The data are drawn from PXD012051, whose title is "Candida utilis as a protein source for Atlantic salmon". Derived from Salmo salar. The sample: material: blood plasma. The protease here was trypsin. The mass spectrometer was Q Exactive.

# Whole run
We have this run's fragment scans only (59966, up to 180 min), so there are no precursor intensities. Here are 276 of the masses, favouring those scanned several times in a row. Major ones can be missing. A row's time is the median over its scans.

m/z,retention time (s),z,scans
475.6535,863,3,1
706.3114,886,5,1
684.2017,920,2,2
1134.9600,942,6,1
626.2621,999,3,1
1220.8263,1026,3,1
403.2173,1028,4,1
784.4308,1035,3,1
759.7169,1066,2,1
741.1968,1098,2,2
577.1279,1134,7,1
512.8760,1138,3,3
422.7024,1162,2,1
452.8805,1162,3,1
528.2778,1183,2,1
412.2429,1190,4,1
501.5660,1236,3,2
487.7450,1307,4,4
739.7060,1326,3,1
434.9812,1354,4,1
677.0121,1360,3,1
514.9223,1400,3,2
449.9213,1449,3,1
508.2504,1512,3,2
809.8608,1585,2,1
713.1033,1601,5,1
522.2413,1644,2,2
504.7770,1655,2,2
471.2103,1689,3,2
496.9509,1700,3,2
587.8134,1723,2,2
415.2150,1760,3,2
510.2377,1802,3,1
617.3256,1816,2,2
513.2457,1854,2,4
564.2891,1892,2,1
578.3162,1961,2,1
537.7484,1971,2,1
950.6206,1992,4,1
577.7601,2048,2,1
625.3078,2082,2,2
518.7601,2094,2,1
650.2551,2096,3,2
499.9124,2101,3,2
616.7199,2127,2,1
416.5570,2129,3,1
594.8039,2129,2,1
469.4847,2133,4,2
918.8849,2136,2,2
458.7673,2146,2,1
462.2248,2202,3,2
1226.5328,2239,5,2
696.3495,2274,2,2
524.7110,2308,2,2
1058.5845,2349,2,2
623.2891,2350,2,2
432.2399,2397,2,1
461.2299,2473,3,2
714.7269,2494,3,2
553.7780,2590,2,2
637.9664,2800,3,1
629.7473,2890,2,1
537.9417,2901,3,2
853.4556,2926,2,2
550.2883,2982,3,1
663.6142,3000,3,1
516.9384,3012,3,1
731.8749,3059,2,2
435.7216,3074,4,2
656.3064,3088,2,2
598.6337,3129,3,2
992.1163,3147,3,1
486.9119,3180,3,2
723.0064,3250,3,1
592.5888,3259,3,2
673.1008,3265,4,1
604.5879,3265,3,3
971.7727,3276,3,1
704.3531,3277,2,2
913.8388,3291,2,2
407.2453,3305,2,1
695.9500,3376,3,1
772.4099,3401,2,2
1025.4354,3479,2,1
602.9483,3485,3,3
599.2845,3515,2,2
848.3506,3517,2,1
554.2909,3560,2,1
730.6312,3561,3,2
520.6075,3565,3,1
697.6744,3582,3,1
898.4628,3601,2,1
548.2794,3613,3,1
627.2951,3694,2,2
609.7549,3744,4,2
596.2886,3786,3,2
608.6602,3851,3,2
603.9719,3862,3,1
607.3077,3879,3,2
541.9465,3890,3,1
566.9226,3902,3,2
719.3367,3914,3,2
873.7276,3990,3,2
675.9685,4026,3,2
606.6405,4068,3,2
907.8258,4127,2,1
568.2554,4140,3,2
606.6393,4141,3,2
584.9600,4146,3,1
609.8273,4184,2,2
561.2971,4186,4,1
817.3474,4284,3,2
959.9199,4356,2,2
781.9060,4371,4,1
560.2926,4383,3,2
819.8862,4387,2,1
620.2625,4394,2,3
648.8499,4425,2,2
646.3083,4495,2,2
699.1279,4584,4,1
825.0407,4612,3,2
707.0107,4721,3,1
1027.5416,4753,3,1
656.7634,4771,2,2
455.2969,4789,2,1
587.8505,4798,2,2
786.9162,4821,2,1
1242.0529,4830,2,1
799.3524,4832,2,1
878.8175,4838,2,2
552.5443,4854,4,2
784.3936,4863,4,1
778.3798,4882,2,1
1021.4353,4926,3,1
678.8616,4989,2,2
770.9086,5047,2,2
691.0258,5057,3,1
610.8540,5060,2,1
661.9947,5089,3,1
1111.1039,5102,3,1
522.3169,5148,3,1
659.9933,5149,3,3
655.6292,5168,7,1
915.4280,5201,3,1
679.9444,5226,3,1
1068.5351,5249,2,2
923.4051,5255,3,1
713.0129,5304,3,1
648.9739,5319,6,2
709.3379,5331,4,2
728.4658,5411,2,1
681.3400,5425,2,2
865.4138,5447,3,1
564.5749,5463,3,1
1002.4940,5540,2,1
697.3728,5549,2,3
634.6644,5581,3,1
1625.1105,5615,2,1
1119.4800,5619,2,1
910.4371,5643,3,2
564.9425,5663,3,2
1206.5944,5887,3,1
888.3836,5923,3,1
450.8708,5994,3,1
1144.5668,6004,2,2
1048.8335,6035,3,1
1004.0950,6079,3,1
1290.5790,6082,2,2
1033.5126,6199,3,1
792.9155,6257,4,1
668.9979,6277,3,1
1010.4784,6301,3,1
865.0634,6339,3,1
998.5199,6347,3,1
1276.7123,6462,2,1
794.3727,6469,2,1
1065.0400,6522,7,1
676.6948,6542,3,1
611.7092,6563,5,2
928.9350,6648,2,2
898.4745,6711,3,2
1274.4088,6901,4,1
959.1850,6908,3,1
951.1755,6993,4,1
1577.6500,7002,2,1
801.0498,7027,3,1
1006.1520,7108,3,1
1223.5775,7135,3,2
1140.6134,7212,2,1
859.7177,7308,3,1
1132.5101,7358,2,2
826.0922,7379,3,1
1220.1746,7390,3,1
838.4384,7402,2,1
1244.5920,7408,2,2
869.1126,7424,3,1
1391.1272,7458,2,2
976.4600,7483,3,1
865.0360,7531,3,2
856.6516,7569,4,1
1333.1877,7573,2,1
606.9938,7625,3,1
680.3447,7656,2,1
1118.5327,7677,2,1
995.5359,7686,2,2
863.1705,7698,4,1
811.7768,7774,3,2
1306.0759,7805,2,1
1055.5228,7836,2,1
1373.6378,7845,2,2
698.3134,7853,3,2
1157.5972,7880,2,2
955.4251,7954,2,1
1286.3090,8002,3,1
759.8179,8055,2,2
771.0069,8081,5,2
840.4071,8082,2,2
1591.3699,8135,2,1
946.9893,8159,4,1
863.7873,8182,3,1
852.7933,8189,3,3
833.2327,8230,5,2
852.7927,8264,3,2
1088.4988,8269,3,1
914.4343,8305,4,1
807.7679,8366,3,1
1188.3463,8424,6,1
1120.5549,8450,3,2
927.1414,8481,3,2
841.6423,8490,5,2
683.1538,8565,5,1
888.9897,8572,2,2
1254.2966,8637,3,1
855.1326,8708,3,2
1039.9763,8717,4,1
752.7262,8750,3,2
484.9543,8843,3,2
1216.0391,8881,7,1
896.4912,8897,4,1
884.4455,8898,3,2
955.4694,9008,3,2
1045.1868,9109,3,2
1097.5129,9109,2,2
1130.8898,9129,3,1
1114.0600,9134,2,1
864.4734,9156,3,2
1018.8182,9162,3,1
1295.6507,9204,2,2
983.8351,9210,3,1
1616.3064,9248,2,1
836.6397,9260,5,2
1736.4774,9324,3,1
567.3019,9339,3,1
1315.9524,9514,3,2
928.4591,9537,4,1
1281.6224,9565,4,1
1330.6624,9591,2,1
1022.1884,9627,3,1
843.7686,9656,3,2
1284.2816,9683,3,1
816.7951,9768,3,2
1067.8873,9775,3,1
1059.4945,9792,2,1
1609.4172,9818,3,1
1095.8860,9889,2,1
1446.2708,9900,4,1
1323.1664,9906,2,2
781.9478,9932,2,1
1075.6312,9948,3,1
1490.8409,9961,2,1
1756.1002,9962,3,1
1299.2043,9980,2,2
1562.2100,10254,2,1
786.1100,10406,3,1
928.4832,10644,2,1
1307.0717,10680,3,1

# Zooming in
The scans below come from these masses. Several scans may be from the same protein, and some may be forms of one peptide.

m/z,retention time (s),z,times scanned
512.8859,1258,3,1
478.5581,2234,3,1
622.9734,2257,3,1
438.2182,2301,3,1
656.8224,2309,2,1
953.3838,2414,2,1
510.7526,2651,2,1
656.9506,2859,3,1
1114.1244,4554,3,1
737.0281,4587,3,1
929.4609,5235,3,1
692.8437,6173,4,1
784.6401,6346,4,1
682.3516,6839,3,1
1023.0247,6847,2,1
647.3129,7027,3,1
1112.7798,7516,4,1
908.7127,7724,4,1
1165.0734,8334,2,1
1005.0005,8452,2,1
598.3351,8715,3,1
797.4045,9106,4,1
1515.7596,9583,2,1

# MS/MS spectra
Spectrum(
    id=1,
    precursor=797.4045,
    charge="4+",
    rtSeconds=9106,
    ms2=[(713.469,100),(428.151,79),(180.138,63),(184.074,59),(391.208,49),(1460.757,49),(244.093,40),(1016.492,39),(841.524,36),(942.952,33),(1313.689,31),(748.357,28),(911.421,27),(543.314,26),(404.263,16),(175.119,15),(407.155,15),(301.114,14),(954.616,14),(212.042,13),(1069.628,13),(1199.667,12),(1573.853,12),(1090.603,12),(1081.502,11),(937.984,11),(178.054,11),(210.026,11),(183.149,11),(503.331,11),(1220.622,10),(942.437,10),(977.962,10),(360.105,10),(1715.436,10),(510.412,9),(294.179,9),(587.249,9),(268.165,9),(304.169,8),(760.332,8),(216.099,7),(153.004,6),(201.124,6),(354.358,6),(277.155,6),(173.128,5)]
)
Sequences that fit:
1. DQYLDIYVFGVGNEIFDEDIQPLVTKR: 99%
Protein: C3/C5 convertase (LOC106602980, A0A1S3RH23)
Peak assignments: 173.128 int VT-CO; 175.119 y1; 201.124 int VT; 216.099 a2; 244.093 b2; 277.155 int YL; 301.114 int GNE; 304.169 int VFG; 360.105 int DED; 404.263 y3; 407.155 b3; 503.331 y4; 713.469 y6; 748.357 b6; 841.524 y7; 911.421 b7; 954.616 y8; 1069.628 y9; 1313.689 y11; 1460.757 y12; 1573.853 y13

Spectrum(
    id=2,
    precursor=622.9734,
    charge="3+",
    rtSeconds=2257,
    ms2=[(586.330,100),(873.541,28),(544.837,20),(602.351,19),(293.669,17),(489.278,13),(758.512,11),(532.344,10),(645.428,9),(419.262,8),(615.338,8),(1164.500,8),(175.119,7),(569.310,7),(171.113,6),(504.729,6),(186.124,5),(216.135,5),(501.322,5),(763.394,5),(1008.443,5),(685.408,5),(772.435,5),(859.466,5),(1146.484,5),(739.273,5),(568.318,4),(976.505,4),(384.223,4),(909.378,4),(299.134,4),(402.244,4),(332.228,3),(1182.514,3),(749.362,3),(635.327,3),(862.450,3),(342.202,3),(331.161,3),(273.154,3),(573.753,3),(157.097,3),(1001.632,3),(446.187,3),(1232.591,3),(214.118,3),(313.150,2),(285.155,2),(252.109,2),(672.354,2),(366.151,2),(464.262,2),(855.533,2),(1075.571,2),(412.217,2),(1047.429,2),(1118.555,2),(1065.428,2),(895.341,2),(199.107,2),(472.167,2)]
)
Sequences that fit:
1. VGINNHNSGDSSVPSNLR: 99%
Protein: Vitamin K-dependent protein S (pros1, A0ABM3D9X1)
Peak assignments: 157.097 b2; 171.113 int GI; 175.119 y1; 252.109 int NH; 285.155 y5-NH3++; 293.669 y5++; 299.134 int PSN; 366.151 int NNH; 384.223 b4; 402.244 y3; 412.217 int PSNL; 489.278 y4; 504.729 b10++; 568.318 y5-H2O; 569.310 y5-NH3; 586.330 y5; 635.327 b6; 685.408 y6; 749.362 b7; 772.435 y7; 859.466 y8; 1008.443 b10; 1118.555 y11; 1164.500 b12-H2O; 1182.514 b12; 1232.591 y12

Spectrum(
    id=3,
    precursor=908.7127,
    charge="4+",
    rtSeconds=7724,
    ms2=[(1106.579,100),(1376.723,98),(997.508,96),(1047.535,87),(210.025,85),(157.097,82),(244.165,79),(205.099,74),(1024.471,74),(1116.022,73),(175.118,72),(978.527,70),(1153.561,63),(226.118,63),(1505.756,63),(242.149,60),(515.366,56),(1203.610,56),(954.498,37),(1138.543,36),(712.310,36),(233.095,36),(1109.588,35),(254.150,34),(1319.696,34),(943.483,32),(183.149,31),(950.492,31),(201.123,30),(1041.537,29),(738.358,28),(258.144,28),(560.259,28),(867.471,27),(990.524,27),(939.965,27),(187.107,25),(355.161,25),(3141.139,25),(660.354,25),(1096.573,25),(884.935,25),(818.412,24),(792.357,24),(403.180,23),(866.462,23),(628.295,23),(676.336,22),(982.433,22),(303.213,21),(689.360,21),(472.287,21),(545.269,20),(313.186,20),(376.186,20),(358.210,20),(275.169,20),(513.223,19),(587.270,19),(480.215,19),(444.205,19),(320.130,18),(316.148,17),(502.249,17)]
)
Sequences that fit:
1. TMSPAHSSPQLSSDIVFDILEGNVQNSFDIVKR: 90%
Protein: Fibulin-1 (FBLN1, B5X3N0)
Peak assignments: 175.118 y1; 205.099 a2; 233.095 b2; 303.213 y2; 316.148 int SDI; 320.130 b3; 376.186 int FDI; 403.180 int LSSD; 480.215 int PAHSS; 515.366 y4; 560.259 b11-H2O++; 628.295 int PQLSSD; 660.354 y11++; 712.310 b7; 866.462 y15++; 978.527 y8; 997.508 y17++; 1024.471 b10; 1106.579 y9; 1319.696 y11; 1376.723 y12; 1505.756 y13

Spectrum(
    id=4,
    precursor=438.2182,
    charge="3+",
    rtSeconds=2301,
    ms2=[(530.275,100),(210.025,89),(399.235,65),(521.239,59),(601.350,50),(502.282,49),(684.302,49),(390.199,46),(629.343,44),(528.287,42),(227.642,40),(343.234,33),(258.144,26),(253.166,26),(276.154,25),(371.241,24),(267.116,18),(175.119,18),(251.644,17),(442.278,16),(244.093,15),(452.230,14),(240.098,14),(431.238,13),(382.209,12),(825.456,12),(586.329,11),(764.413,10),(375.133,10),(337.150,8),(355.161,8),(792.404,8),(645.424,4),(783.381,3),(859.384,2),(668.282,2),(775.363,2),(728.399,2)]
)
Sequences that fit:
1. IREMVYMNEK: 99%
Protein: C3/C5 convertase (LOC106602980, A0A1S3RH23)
Peak assignments: 244.093 int NE; 253.166 b2-NH3; 258.144 y2-H2O; 276.154 y2; 371.241 a3; 375.133 int MNE; 382.209 b3-NH3; 390.199 y3; 399.235 b3; 502.282 a4; 521.239 y4; 530.275 b4; 601.350 a5; 629.343 b5; 684.302 y5; 764.413 a6; 792.404 b6

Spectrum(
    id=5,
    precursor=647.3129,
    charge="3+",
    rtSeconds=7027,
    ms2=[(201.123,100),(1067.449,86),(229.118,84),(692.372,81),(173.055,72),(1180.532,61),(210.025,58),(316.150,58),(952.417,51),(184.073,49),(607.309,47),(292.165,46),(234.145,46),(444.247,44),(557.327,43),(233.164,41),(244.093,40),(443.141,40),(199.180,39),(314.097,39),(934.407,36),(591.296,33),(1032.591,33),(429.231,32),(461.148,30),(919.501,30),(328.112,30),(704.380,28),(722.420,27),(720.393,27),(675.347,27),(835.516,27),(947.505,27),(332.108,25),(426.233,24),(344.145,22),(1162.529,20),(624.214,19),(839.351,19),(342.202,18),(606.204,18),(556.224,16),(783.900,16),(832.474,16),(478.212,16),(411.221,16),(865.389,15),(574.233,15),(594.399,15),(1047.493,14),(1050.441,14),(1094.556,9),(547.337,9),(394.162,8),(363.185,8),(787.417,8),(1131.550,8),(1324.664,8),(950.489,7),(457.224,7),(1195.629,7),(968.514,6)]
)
Sequences that fit:
1. DGAELEETFDKIIDESK selected as M+1: 99%
Protein: C3/C5 convertase (LOC106602980, A0A1S3RH23)
Peak assignments: 173.055 b2; 234.145 y2; 244.093 b3; 363.185 y3; 478.212 y4; 591.296 y5; 704.380 y6; 783.900 y13++; 832.474 y7; 947.505 y8; 1094.556 y9; 1195.629 y10; 1324.664 y11

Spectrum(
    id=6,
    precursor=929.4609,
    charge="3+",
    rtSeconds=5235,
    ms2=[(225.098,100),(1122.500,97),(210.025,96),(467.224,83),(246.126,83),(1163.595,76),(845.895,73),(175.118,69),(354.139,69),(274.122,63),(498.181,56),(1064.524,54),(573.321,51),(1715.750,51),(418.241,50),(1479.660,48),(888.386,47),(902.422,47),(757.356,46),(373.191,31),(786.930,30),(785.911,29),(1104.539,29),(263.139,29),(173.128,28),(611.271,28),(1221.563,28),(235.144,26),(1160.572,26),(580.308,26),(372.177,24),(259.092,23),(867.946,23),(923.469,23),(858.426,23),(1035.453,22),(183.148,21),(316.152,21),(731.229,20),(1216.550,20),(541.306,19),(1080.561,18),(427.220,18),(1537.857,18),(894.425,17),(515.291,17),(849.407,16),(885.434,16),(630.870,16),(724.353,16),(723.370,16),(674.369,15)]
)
Sequences that fit:
1. QQ(deam)EELLLKNPIEEVSFMSHDKDR: 45%
2. QQEELLLKNPIEEVSFMSHDKDR selected as M+1: 20%
3. QQEELLLKN(deam)PIEEVSFMSHDKDR: 15%
4. Q(deam)QEELLLKNPIEEVSFMSHDKDR: 10%
Either deamidation, or the instrument picked a heavier isotope.
Protein: C3/C5 convertase (LOC106602980, A0A1S3RH23)
Peak assignments for the leading candidate: 175.118 y1; 316.152 int EVS; 372.177 int EEL; 418.241 y3; 498.181 b4-H2O; 611.271 b5-H2O; 724.353 b6-H2O; 757.356 y6; 867.946 b15-NH3++; 888.386 y7; 902.422 y15++; 923.469 precursor-H2O+++; 1035.453 y8; 1080.561 b9-NH3; 1122.500 y9; 1221.563 y10; 1479.660 y12

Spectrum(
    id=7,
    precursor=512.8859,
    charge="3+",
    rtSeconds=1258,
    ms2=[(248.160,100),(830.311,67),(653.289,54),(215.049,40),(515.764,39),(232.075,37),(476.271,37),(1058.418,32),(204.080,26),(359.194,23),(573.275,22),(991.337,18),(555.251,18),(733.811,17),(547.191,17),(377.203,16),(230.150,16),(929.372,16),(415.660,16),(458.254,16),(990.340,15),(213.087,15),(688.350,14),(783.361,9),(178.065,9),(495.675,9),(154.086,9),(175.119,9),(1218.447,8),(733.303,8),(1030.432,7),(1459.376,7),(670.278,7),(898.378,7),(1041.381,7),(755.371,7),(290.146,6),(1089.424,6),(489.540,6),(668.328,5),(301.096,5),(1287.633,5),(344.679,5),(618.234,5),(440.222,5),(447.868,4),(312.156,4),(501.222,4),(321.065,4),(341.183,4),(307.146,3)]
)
Sequences that fit:
1. AC(cam)C(cam)DDRAPDVETK: 99%
Protein: Fibulin-1 (FBLN1, B5X3N0)
Peak assignments: 204.080 a2; 213.087 int PD; 230.150 y2-H2O; 232.075 b2; 248.160 y2; 312.156 int PDV; 344.679 y6++; 359.194 y3-H2O; 377.203 y3; 458.254 y8++; 476.271 y4; 515.764 y9++; 547.191 int C(cam)DDR; 573.275 y10++; 653.289 y11++; 688.350 y6; 733.303 y12++

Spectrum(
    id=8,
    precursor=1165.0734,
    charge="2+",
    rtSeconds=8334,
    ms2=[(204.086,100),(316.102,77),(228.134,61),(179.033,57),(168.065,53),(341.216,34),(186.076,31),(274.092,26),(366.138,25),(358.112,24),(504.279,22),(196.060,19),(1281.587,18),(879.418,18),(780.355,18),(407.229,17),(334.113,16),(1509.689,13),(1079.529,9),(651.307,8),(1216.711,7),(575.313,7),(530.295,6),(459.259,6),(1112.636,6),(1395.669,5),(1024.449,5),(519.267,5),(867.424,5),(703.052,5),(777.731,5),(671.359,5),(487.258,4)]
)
Sequences that fit:
1. LNIYIAMDISDSIVEDQFNK selected as M+1: 90%
Protein: C3/C5 convertase (LOC106602980, A0A1S3RH23)
Peak assignments: 228.134 b2; 341.216 b3; 487.258 b4-NH3; 504.279 b4; 651.307 y5; 780.355 y6; 879.418 y7; 1079.529 y9; 1281.587 y11; 1509.689 y13

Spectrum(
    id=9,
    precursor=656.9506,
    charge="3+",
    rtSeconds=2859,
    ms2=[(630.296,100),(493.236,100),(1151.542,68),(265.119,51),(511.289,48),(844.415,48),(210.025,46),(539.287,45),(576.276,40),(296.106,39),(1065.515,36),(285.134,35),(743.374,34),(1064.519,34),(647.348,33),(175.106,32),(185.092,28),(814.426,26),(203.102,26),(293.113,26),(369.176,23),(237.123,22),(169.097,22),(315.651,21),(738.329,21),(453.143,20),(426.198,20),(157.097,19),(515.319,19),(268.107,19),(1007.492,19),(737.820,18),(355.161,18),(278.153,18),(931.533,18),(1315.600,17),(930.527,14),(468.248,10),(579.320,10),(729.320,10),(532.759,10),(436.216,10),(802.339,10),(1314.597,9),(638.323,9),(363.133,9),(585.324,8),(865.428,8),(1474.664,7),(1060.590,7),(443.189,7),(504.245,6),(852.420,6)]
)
Sequences that fit:
1. TTYEC(cam)YSGYTLHGSSSR: 99%
Protein: C3/C5 convertase (LOC106602980, A0A1S3RH23)
Peak assignments: 175.106 a2; 185.092 b2-H2O; 203.102 b2; 237.123 int TY-CO; 265.119 int TY; 293.113 int YE; 315.651 y6++; 436.216 y4; 453.143 int YEC(cam); 493.236 y5; 504.245 y9++; 532.759 y10++; 576.276 y11++; 630.296 y6; 729.320 y13-NH3++; 737.820 y13++; 738.329 y13++ 13C; 743.374 y7; 802.339 y14++; 844.415 y8; 1007.492 y9; 1064.519 y10; 1065.515 y10 13C; 1151.542 y11; 1314.597 y12; 1474.664 y13

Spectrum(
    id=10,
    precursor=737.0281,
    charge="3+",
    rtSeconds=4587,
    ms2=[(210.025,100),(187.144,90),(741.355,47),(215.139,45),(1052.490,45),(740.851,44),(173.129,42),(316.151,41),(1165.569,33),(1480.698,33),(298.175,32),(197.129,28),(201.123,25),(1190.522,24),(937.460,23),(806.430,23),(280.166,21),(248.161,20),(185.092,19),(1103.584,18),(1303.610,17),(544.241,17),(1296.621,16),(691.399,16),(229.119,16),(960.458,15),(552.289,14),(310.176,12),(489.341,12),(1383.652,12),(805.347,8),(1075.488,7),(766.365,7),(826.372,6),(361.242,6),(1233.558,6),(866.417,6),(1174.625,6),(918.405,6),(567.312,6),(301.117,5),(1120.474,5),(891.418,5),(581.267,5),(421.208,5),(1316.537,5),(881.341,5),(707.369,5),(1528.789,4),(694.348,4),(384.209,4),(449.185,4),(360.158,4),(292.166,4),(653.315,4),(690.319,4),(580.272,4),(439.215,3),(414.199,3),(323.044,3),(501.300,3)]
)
Sequences that fit:
1. ITTIEGNPSMLDMDSDKITK: 99%
Protein: Periostin isoform X1 (LOC106612876, A0A1S3T049)
Peak assignments: 185.092 int PS; 187.144 a2; 197.129 b2-H2O; 201.123 int LD-CO; 215.139 b2; 229.119 int LD; 248.161 y2; 298.175 b3-H2O; 360.158 int MLD; 361.242 y3; 414.199 int IEGN; 489.341 y4; 544.241 int PSMLD; 691.399 y6; 740.851 y13++; 741.355 y13++ 13C; 806.430 y7; 826.372 y15++; 937.460 y8; 1052.490 y9; 1165.569 y10; 1296.621 y11; 1383.652 y12; 1480.698 y13

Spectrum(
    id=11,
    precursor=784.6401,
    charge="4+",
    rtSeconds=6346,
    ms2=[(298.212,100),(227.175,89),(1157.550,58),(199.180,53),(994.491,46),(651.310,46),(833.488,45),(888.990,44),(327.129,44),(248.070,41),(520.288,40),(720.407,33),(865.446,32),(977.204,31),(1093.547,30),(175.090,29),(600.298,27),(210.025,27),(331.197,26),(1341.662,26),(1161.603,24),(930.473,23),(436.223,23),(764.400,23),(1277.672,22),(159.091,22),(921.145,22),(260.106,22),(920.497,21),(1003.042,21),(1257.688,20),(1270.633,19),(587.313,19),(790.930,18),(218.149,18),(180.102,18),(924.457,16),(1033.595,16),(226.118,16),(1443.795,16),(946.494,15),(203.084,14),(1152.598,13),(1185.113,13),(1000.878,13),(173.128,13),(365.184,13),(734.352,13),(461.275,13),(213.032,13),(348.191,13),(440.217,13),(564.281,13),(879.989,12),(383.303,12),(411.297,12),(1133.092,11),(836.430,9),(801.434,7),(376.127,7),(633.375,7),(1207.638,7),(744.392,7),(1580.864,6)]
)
Sequences that fit:
1. SC(cam)QPNDIGC(cam)VLDPVHSVSHTVISLPTFR: 90%
Protein: Fibulin-1 (FBLN1, B5X3N0)
Peak assignments: 248.070 b2; 327.129 int PND; 376.127 b3; 520.288 y4; 633.375 y5; 720.407 y6; 790.930 y14++; 833.488 y7; 879.989 y16-H2O++; 888.990 y16++; 946.494 y17++; 1003.042 y18++; 1033.595 y9; 1152.598 y21-NH3++; 1257.688 y11; 1443.795 y13; 1580.864 y14

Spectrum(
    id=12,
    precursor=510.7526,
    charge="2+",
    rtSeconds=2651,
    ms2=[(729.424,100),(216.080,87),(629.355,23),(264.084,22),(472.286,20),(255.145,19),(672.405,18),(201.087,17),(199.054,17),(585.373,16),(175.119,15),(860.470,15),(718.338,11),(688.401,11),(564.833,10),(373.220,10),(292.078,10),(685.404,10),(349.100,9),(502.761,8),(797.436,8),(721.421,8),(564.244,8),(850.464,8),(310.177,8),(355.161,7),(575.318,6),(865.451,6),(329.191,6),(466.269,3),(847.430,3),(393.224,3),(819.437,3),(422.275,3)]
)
Sequences that fit:
1. C(cam)MGSLVTPR: 99%
Protein: C3/C5 convertase (LOC106602980, A0A1S3RH23)
Peak assignments: 175.119 y1; 255.145 y2-NH3; 264.084 a2; 292.078 b2; 349.100 b3; 373.220 y3; 472.286 y4; 585.373 y5; 672.405 y6; 729.424 y7; 860.470 y8
Further peaks fit a co-eluting peptide: APEGVVGVYK [z=2] - 310.177 y2; 355.161 b4; 466.269 y4; 721.421 y7; 850.464 y8

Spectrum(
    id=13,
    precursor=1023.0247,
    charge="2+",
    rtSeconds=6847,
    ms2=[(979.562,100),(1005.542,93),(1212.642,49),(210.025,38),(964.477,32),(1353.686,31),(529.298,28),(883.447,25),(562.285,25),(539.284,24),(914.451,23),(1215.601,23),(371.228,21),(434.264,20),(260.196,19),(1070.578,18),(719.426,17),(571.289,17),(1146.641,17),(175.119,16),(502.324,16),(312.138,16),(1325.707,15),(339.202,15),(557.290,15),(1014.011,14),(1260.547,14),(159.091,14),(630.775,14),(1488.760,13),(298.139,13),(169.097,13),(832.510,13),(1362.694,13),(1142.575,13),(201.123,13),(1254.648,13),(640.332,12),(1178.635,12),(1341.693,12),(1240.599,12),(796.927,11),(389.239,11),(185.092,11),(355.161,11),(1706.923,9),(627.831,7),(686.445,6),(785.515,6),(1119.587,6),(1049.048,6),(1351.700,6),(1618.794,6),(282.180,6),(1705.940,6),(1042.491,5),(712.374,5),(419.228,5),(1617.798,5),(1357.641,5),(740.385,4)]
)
Sequences that fit:
1. EGIKEFYDYDVALIELK: 99%
Protein: C3/C5 convertase (LOC106602980, A0A1S3RH23)
Peak assignments: 260.196 y2; 371.228 y3-H2O; 389.239 y3; 502.324 y4; 529.298 a5; 539.284 b5-H2O; 557.290 b5; 630.775 b10++; 686.445 y6; 785.515 y7; 1014.011 precursor-H2O++; 1178.635 y10; 1260.547 b10; 1341.693 y11; 1488.760 y12; 1617.798 y13; 1618.794 y13 13C

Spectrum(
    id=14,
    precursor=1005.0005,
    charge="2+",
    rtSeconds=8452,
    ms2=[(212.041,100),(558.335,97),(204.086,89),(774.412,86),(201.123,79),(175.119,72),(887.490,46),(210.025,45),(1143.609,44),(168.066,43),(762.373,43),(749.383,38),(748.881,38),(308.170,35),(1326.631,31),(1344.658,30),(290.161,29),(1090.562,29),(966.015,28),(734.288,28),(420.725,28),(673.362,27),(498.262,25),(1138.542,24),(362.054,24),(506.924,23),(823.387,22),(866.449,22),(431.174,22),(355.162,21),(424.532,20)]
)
Sequences that fit: not identified

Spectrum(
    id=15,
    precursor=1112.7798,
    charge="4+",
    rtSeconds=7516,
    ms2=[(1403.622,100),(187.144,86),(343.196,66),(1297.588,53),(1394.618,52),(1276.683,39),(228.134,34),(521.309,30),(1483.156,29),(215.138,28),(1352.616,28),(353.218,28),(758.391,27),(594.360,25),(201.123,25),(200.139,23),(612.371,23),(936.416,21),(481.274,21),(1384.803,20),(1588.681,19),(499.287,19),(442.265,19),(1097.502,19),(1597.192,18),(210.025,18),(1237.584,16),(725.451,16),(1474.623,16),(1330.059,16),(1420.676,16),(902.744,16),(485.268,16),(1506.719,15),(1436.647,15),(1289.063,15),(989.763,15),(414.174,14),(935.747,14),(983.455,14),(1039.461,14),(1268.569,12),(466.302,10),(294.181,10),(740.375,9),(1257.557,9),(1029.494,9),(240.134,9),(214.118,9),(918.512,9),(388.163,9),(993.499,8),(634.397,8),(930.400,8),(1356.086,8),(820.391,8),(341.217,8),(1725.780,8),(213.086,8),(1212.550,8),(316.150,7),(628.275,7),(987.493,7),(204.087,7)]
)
Sequences that fit:
1. TIQVGLISWGTVNLC(cam)PDGNNDVQ(deam)QESDDDSRDFHINLFK: 40%
2. TIQVGLISWGTVNLC(cam)PDGN(deam)NDVQQESDDDSRDFHINLFK: 20%
3. TIQVGLISWGTVNLC(cam)PDGNN(deam)DVQQESDDDSRDFHINLFK: 15%
The site of the modification is ambiguous.
Protein: C3/C5 convertase (LOC106602980, A0A1S3RH23), if the peptide is right
Peak assignments for the leading candidate: 187.144 a2; 200.139 int QV-CO; 201.123 int IS; 213.086 int PD; 214.118 int VN; 215.138 b2; 228.134 int QV; 294.181 y2; 341.217 int IQV; 343.196 b3; 388.163 int NLC(cam); 442.265 b4; 481.274 b5-H2O; 499.287 b5; 521.309 y4; 594.360 b6-H2O; 612.371 b6; 634.397 y5; 725.451 b7; 918.512 y7; 983.455 y16++; 1039.461 y17-NH3++; 1097.502 y18++; 1276.683 y10; 1289.063 y22-NH3++; 1297.588 y22++; 1394.618 y24-H2O++; 1403.622 y24++; 1474.623 y25-H2O++; 1506.719 y12; 1588.681 y27-NH3++; 1597.192 y27++; 1725.780 y30++

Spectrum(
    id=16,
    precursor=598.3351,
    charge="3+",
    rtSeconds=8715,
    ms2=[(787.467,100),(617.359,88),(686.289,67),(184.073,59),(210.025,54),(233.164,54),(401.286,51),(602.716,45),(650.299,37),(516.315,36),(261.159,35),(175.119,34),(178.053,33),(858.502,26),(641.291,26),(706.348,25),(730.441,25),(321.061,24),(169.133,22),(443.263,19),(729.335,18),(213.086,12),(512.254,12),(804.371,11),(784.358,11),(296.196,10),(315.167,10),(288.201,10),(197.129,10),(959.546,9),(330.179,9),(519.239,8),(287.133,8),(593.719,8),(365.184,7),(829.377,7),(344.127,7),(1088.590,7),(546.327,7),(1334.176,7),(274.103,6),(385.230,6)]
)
Sequences that fit:
1. IFLSLMETAGLTDLLR: 99%
Protein: a variant or close relative of Periostin isoform X1 (LOC106612876, A0A1S3T049)
Peak assignments: 175.119 y1; 233.164 a2; 261.159 b2; 288.201 y2; 385.230 y7-H2O++; 401.286 y3; 443.263 b4-H2O; 516.315 y4; 617.359 y5; 730.441 y6; 787.467 y7; 858.502 y8; 959.546 y9; 1088.590 y10

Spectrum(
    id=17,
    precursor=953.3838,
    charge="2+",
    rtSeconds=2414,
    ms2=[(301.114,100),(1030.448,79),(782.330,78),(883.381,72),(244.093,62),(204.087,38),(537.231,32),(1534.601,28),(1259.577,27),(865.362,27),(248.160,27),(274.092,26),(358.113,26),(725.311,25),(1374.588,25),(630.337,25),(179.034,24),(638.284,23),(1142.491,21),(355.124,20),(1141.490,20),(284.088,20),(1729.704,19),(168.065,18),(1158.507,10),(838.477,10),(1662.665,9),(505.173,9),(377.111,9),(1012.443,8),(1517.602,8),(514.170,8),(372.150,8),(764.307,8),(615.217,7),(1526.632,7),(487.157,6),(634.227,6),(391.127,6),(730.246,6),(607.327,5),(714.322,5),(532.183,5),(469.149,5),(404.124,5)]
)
Sequences that fit:
1. DQGAC(cam)DTQFTGSTC(cam)ETK: 99%
Protein: Fibulin-1 (FBLN1, B5X3N0)
Peak assignments: 244.093 b2; 248.160 y2; 284.088 b3-NH3; 301.114 b3; 355.124 b4-NH3; 372.150 b4; 377.111 int C(cam)DT; 391.127 int TC(cam)E; 404.124 int GAC(cam)D; 505.173 int C(cam)DTQ; 514.170 b5-H2O; 532.183 b5; 537.231 y4; 638.284 y5; 725.311 y6; 730.246 b7-H2O; 782.330 y7; 865.362 y8-H2O; 883.381 y8; 1012.443 y9-H2O; 1030.448 y9; 1141.490 y10-NH3; 1142.491 y10-NH3 13C; 1158.507 y10; 1374.588 y12; 1517.602 y13-NH3; 1534.601 y13; 1662.665 y15

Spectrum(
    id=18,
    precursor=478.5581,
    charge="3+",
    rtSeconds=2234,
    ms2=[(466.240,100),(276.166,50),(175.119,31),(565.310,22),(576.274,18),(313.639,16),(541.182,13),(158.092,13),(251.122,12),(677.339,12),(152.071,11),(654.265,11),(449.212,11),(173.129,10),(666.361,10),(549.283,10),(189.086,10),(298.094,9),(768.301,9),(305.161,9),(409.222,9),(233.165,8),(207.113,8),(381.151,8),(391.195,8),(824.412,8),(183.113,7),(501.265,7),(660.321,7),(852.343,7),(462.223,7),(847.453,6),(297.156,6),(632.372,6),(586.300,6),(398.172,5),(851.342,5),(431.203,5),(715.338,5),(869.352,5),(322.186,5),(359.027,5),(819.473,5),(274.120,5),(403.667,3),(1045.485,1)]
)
Sequences that fit:
1. GGEHC(cam)INTVGSFR: 99%
Protein: Fibulin-1 (FBLN1, B5X3N0)
Peak assignments: 158.092 y1-NH3; 175.119 y1; 274.120 int C(cam)I; 298.094 int HC(cam); 305.161 y2-NH3; 322.186 y2; 381.151 b4; 391.195 int VGSF; 409.222 y3; 449.212 y4-NH3; 466.240 y4; 541.182 b5; 565.310 y5; 654.265 b6; 660.321 y11++; 666.361 y6; 768.301 b7; 851.342 b8-H2O; 869.352 b8

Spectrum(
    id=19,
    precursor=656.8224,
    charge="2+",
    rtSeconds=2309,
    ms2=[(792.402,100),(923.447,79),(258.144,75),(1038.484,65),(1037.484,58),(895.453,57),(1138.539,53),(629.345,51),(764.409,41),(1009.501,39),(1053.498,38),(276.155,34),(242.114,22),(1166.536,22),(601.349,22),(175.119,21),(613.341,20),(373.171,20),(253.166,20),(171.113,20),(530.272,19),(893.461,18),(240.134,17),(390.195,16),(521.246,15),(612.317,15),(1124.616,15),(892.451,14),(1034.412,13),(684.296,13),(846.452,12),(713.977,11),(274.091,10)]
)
The same neutral mass as scan 4, in a different charge state and at about the same time. Shared peaks include scan 4's b4, b5, b6, y2, y3, y4 and y5.
Sequences that fit:
1. IREMVYMNEK: 99%
Protein: C3/C5 convertase (LOC106602980, A0A1S3RH23)
Peak assignments: 253.166 b2-NH3; 258.144 y2-H2O; 276.155 y2; 373.171 y3-NH3; 390.195 y3; 521.246 y4; 530.272 b4; 601.349 a5; 612.317 b5-NH3; 629.345 b5; 684.296 y5; 764.409 a6; 792.402 b6; 895.453 a7; 923.447 b7; 1037.484 b8; 1038.484 b8 13C; 1138.539 a9; 1166.536 b9

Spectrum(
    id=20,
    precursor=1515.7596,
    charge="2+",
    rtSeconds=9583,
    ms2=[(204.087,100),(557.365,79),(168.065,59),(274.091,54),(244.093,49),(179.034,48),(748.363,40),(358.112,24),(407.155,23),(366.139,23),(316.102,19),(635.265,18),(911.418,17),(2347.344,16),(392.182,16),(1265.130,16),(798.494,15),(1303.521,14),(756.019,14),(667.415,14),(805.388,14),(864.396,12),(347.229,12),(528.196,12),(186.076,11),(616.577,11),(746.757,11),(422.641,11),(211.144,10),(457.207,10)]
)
Compared with scan 1, the neutral mass is about 156.08 Da lighter. Shared peaks include scan 1's b2, b3 and b7.
Sequences that fit:
1. DQYLDIYVFGVGNEIFDEDIQPLVTK: 90%
Protein: C3/C5 convertase (LOC106602980, A0A1S3RH23)
Peak assignments: 244.093 b2; 347.229 y3; 392.182 int YLD; 407.155 b3; 557.365 y5; 635.265 b5; 667.415 y6-H2O; 911.418 b7

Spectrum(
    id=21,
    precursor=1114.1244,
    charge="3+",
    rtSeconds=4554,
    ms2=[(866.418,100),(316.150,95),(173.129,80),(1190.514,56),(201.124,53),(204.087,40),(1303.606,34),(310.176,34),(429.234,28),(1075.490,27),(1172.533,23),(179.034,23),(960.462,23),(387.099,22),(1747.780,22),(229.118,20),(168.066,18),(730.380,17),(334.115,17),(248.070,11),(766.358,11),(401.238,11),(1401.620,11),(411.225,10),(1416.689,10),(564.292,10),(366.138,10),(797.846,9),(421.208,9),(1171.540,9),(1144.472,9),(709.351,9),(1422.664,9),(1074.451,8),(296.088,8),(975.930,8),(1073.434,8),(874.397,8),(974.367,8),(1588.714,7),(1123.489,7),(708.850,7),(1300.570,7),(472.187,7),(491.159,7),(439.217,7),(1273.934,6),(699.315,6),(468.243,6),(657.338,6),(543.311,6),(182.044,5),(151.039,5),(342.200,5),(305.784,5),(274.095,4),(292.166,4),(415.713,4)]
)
Sequences that fit:
1. SC(cam)QDVDEC(cam)VTGTHTC(cam)SVTESC(cam)FNVQGGFR selected as M+3: 85%
Protein: Fibulin-1 (FBLN1, B5X3N0)
Peak assignments: 248.070 b2; 491.159 b4; 564.292 y5; 874.397 y15++; 1171.540 y10; 1172.533 y21++; 1300.570 y11; 1401.620 y12; 1747.780 y15

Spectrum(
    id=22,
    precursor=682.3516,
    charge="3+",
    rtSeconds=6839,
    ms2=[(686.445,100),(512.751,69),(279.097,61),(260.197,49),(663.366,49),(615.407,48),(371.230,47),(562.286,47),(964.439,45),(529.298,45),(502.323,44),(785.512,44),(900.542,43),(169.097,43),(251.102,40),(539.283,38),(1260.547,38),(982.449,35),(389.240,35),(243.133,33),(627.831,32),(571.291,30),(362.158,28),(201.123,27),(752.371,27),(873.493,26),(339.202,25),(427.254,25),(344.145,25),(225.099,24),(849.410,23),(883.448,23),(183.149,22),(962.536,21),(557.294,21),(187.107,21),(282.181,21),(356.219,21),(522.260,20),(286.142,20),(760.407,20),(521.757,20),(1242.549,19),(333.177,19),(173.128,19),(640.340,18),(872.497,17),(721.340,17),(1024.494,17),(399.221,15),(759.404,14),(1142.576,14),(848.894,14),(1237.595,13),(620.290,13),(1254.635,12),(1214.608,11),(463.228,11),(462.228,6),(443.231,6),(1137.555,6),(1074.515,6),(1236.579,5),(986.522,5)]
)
Same neutral mass as scan 13, at another charge and at about the same time. The peaks in common include scan 13's b5, b10, y2, y3, y4, y6 and y7.
Sequences that fit:
1. EGIKEFYDYDVALIELK: 99%
Protein: C3/C5 convertase (LOC106602980, A0A1S3RH23)
Peak assignments: 260.197 y2; 286.142 int DVA; 356.219 int LIE; 371.230 y3-H2O; 389.240 y3; 399.221 int DVAL; 427.254 int ALIE; 502.323 y4; 529.298 a5; 539.283 b5-H2O; 557.294 b5; 615.407 y5; 686.445 y6; 785.512 y7; 849.410 b7-H2O; 900.542 y8; 964.439 b8-H2O; 982.449 b8; 1260.547 b10

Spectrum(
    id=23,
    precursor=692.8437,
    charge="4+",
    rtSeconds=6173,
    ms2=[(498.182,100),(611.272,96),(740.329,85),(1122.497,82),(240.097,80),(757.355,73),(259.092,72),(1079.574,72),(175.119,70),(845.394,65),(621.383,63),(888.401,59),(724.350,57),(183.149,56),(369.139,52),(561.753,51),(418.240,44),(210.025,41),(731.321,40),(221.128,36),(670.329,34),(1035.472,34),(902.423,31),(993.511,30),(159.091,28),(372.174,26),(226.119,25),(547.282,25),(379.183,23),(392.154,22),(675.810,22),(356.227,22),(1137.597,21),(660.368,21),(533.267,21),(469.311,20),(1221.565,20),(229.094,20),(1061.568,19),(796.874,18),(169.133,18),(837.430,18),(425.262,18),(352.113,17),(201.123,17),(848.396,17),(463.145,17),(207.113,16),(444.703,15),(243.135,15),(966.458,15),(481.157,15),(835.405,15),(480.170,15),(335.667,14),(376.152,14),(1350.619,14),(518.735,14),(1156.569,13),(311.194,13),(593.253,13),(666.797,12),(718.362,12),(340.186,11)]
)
Sequences that fit:
1. (pyro)-QQEELLLKNPIEEVSFMSHDKDR: 99%
Protein: C3/C5 convertase (LOC106602980, A0A1S3RH23)
Peak assignments: 175.119 y1; 240.097 b2; 243.135 int EL; 259.092 int EE; 335.667 y5++; 340.186 int PIE; 352.113 b3-NH3; 356.227 int LKN; 369.139 b3; 372.174 int EEL; 379.183 y6++; 418.240 y3; 444.703 y7++; 469.311 int LLKN; 480.170 b4-H2O; 481.157 b4-NH3; 498.182 b4; 533.267 y4; 561.753 y9++; 593.253 b5-H2O; 611.272 b5; 666.797 y11-H2O++; 670.329 y5; 675.810 y11++; 724.350 b6; 731.321 y12-H2O++; 740.329 y12++; 757.355 y6; 796.874 y13++; 837.430 b7; 845.394 y14++; 888.401 y7; 902.423 y15++; 966.458 y16++; 1035.472 y8; 1061.568 b9-H2O; 1079.574 b9; 1122.497 y9; 1221.565 y10; 1350.619 y11

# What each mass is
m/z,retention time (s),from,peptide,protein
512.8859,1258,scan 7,AC(cam)C(cam)DDRAPDVETK,FBLN1
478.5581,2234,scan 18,GGEHC(cam)INTVGSFR,FBLN1
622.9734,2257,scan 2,VGINNHNSGDSSVPSNLR,pros1
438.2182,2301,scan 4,IREMVYMNEK,C3/C5 convertase (A0A1S3RH23)
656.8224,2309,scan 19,IREMVYMNEK,C3/C5 convertase (A0A1S3RH23)
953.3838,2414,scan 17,DQGAC(cam)DTQFTGSTC(cam)ETK,FBLN1
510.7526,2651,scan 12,C(cam)MGSLVTPR,C3/C5 convertase (A0A1S3RH23)
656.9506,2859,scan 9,TTYEC(cam)YSGYTLHGSSSR,C3/C5 convertase (A0A1S3RH23)
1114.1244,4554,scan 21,SC(cam)QDVDEC(cam)VTGTHTC(cam)SVTESC(cam)FNVQGGFR selected as M+3,FBLN1
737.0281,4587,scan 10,ITTIEGNPSMLDMDSDKITK,Periostin isoform X1 (A0A1S3T049)
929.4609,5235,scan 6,QQ(deam)EELLLKNPIEEVSFMSHDKDR (uncertain),C3/C5 convertase (A0A1S3RH23)
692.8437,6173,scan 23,(pyro)-QQEELLLKNPIEEVSFMSHDKDR,C3/C5 convertase (A0A1S3RH23)
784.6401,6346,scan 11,SC(cam)QPNDIGC(cam)VLDPVHSVSHTVISLPTFR,FBLN1
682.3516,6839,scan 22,EGIKEFYDYDVALIELK,C3/C5 convertase (A0A1S3RH23)
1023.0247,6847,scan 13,EGIKEFYDYDVALIELK,C3/C5 convertase (A0A1S3RH23)
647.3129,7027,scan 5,DGAELEETFDKIIDESK selected as M+1,C3/C5 convertase (A0A1S3RH23)
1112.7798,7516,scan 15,TIQVGLISWGTVNLC(cam)PDGNNDVQ(deam)QESDDDSRDFHINLFK (only a guess),"C3/C5 convertase (A0A1S3RH23), if the peptide is right"
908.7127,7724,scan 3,TMSPAHSSPQLSSDIVFDILEGNVQNSFDIVKR,FBLN1
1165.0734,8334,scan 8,LNIYIAMDISDSIVEDQFNK selected as M+1,C3/C5 convertase (A0A1S3RH23)
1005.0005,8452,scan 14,unassigned,-
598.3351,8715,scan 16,IFLSLMETAGLTDLLR,a variant or close relative of Periostin isoform X1 (A0A1S3T049)
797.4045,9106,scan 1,DQYLDIYVFGVGNEIFDEDIQPLVTKR,C3/C5 convertase (A0A1S3RH23)
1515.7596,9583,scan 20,DQYLDIYVFGVGNEIFDEDIQPLVTK,C3/C5 convertase (A0A1S3RH23)

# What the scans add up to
- Scans 1, 4, 5, 6, 8, 9, 12, 13, 19, 20, 22 and 23: 9 peptides of C3/C5 convertase (LOC106602980, A0A1S3RH23). These scans cover residues 119-135, 261-280, 399-408, 412-438, 449-465, 506-514, 561-577 and 612-634 of its 772 residues. Scan 15 may belong here too.
- Scans 3, 7, 11, 17, 18 and 21: 6 peptides of Fibulin-1 (FBLN1, B5X3N0). These scans cover residues 80-96, 134-146, 217-229, 509-537, 568-595 and 608-640 of its 693 residues.
- Scans 10 and 16: 2 peptides of Periostin isoform X1 (LOC106612876, A0A1S3T049) or of its close relatives.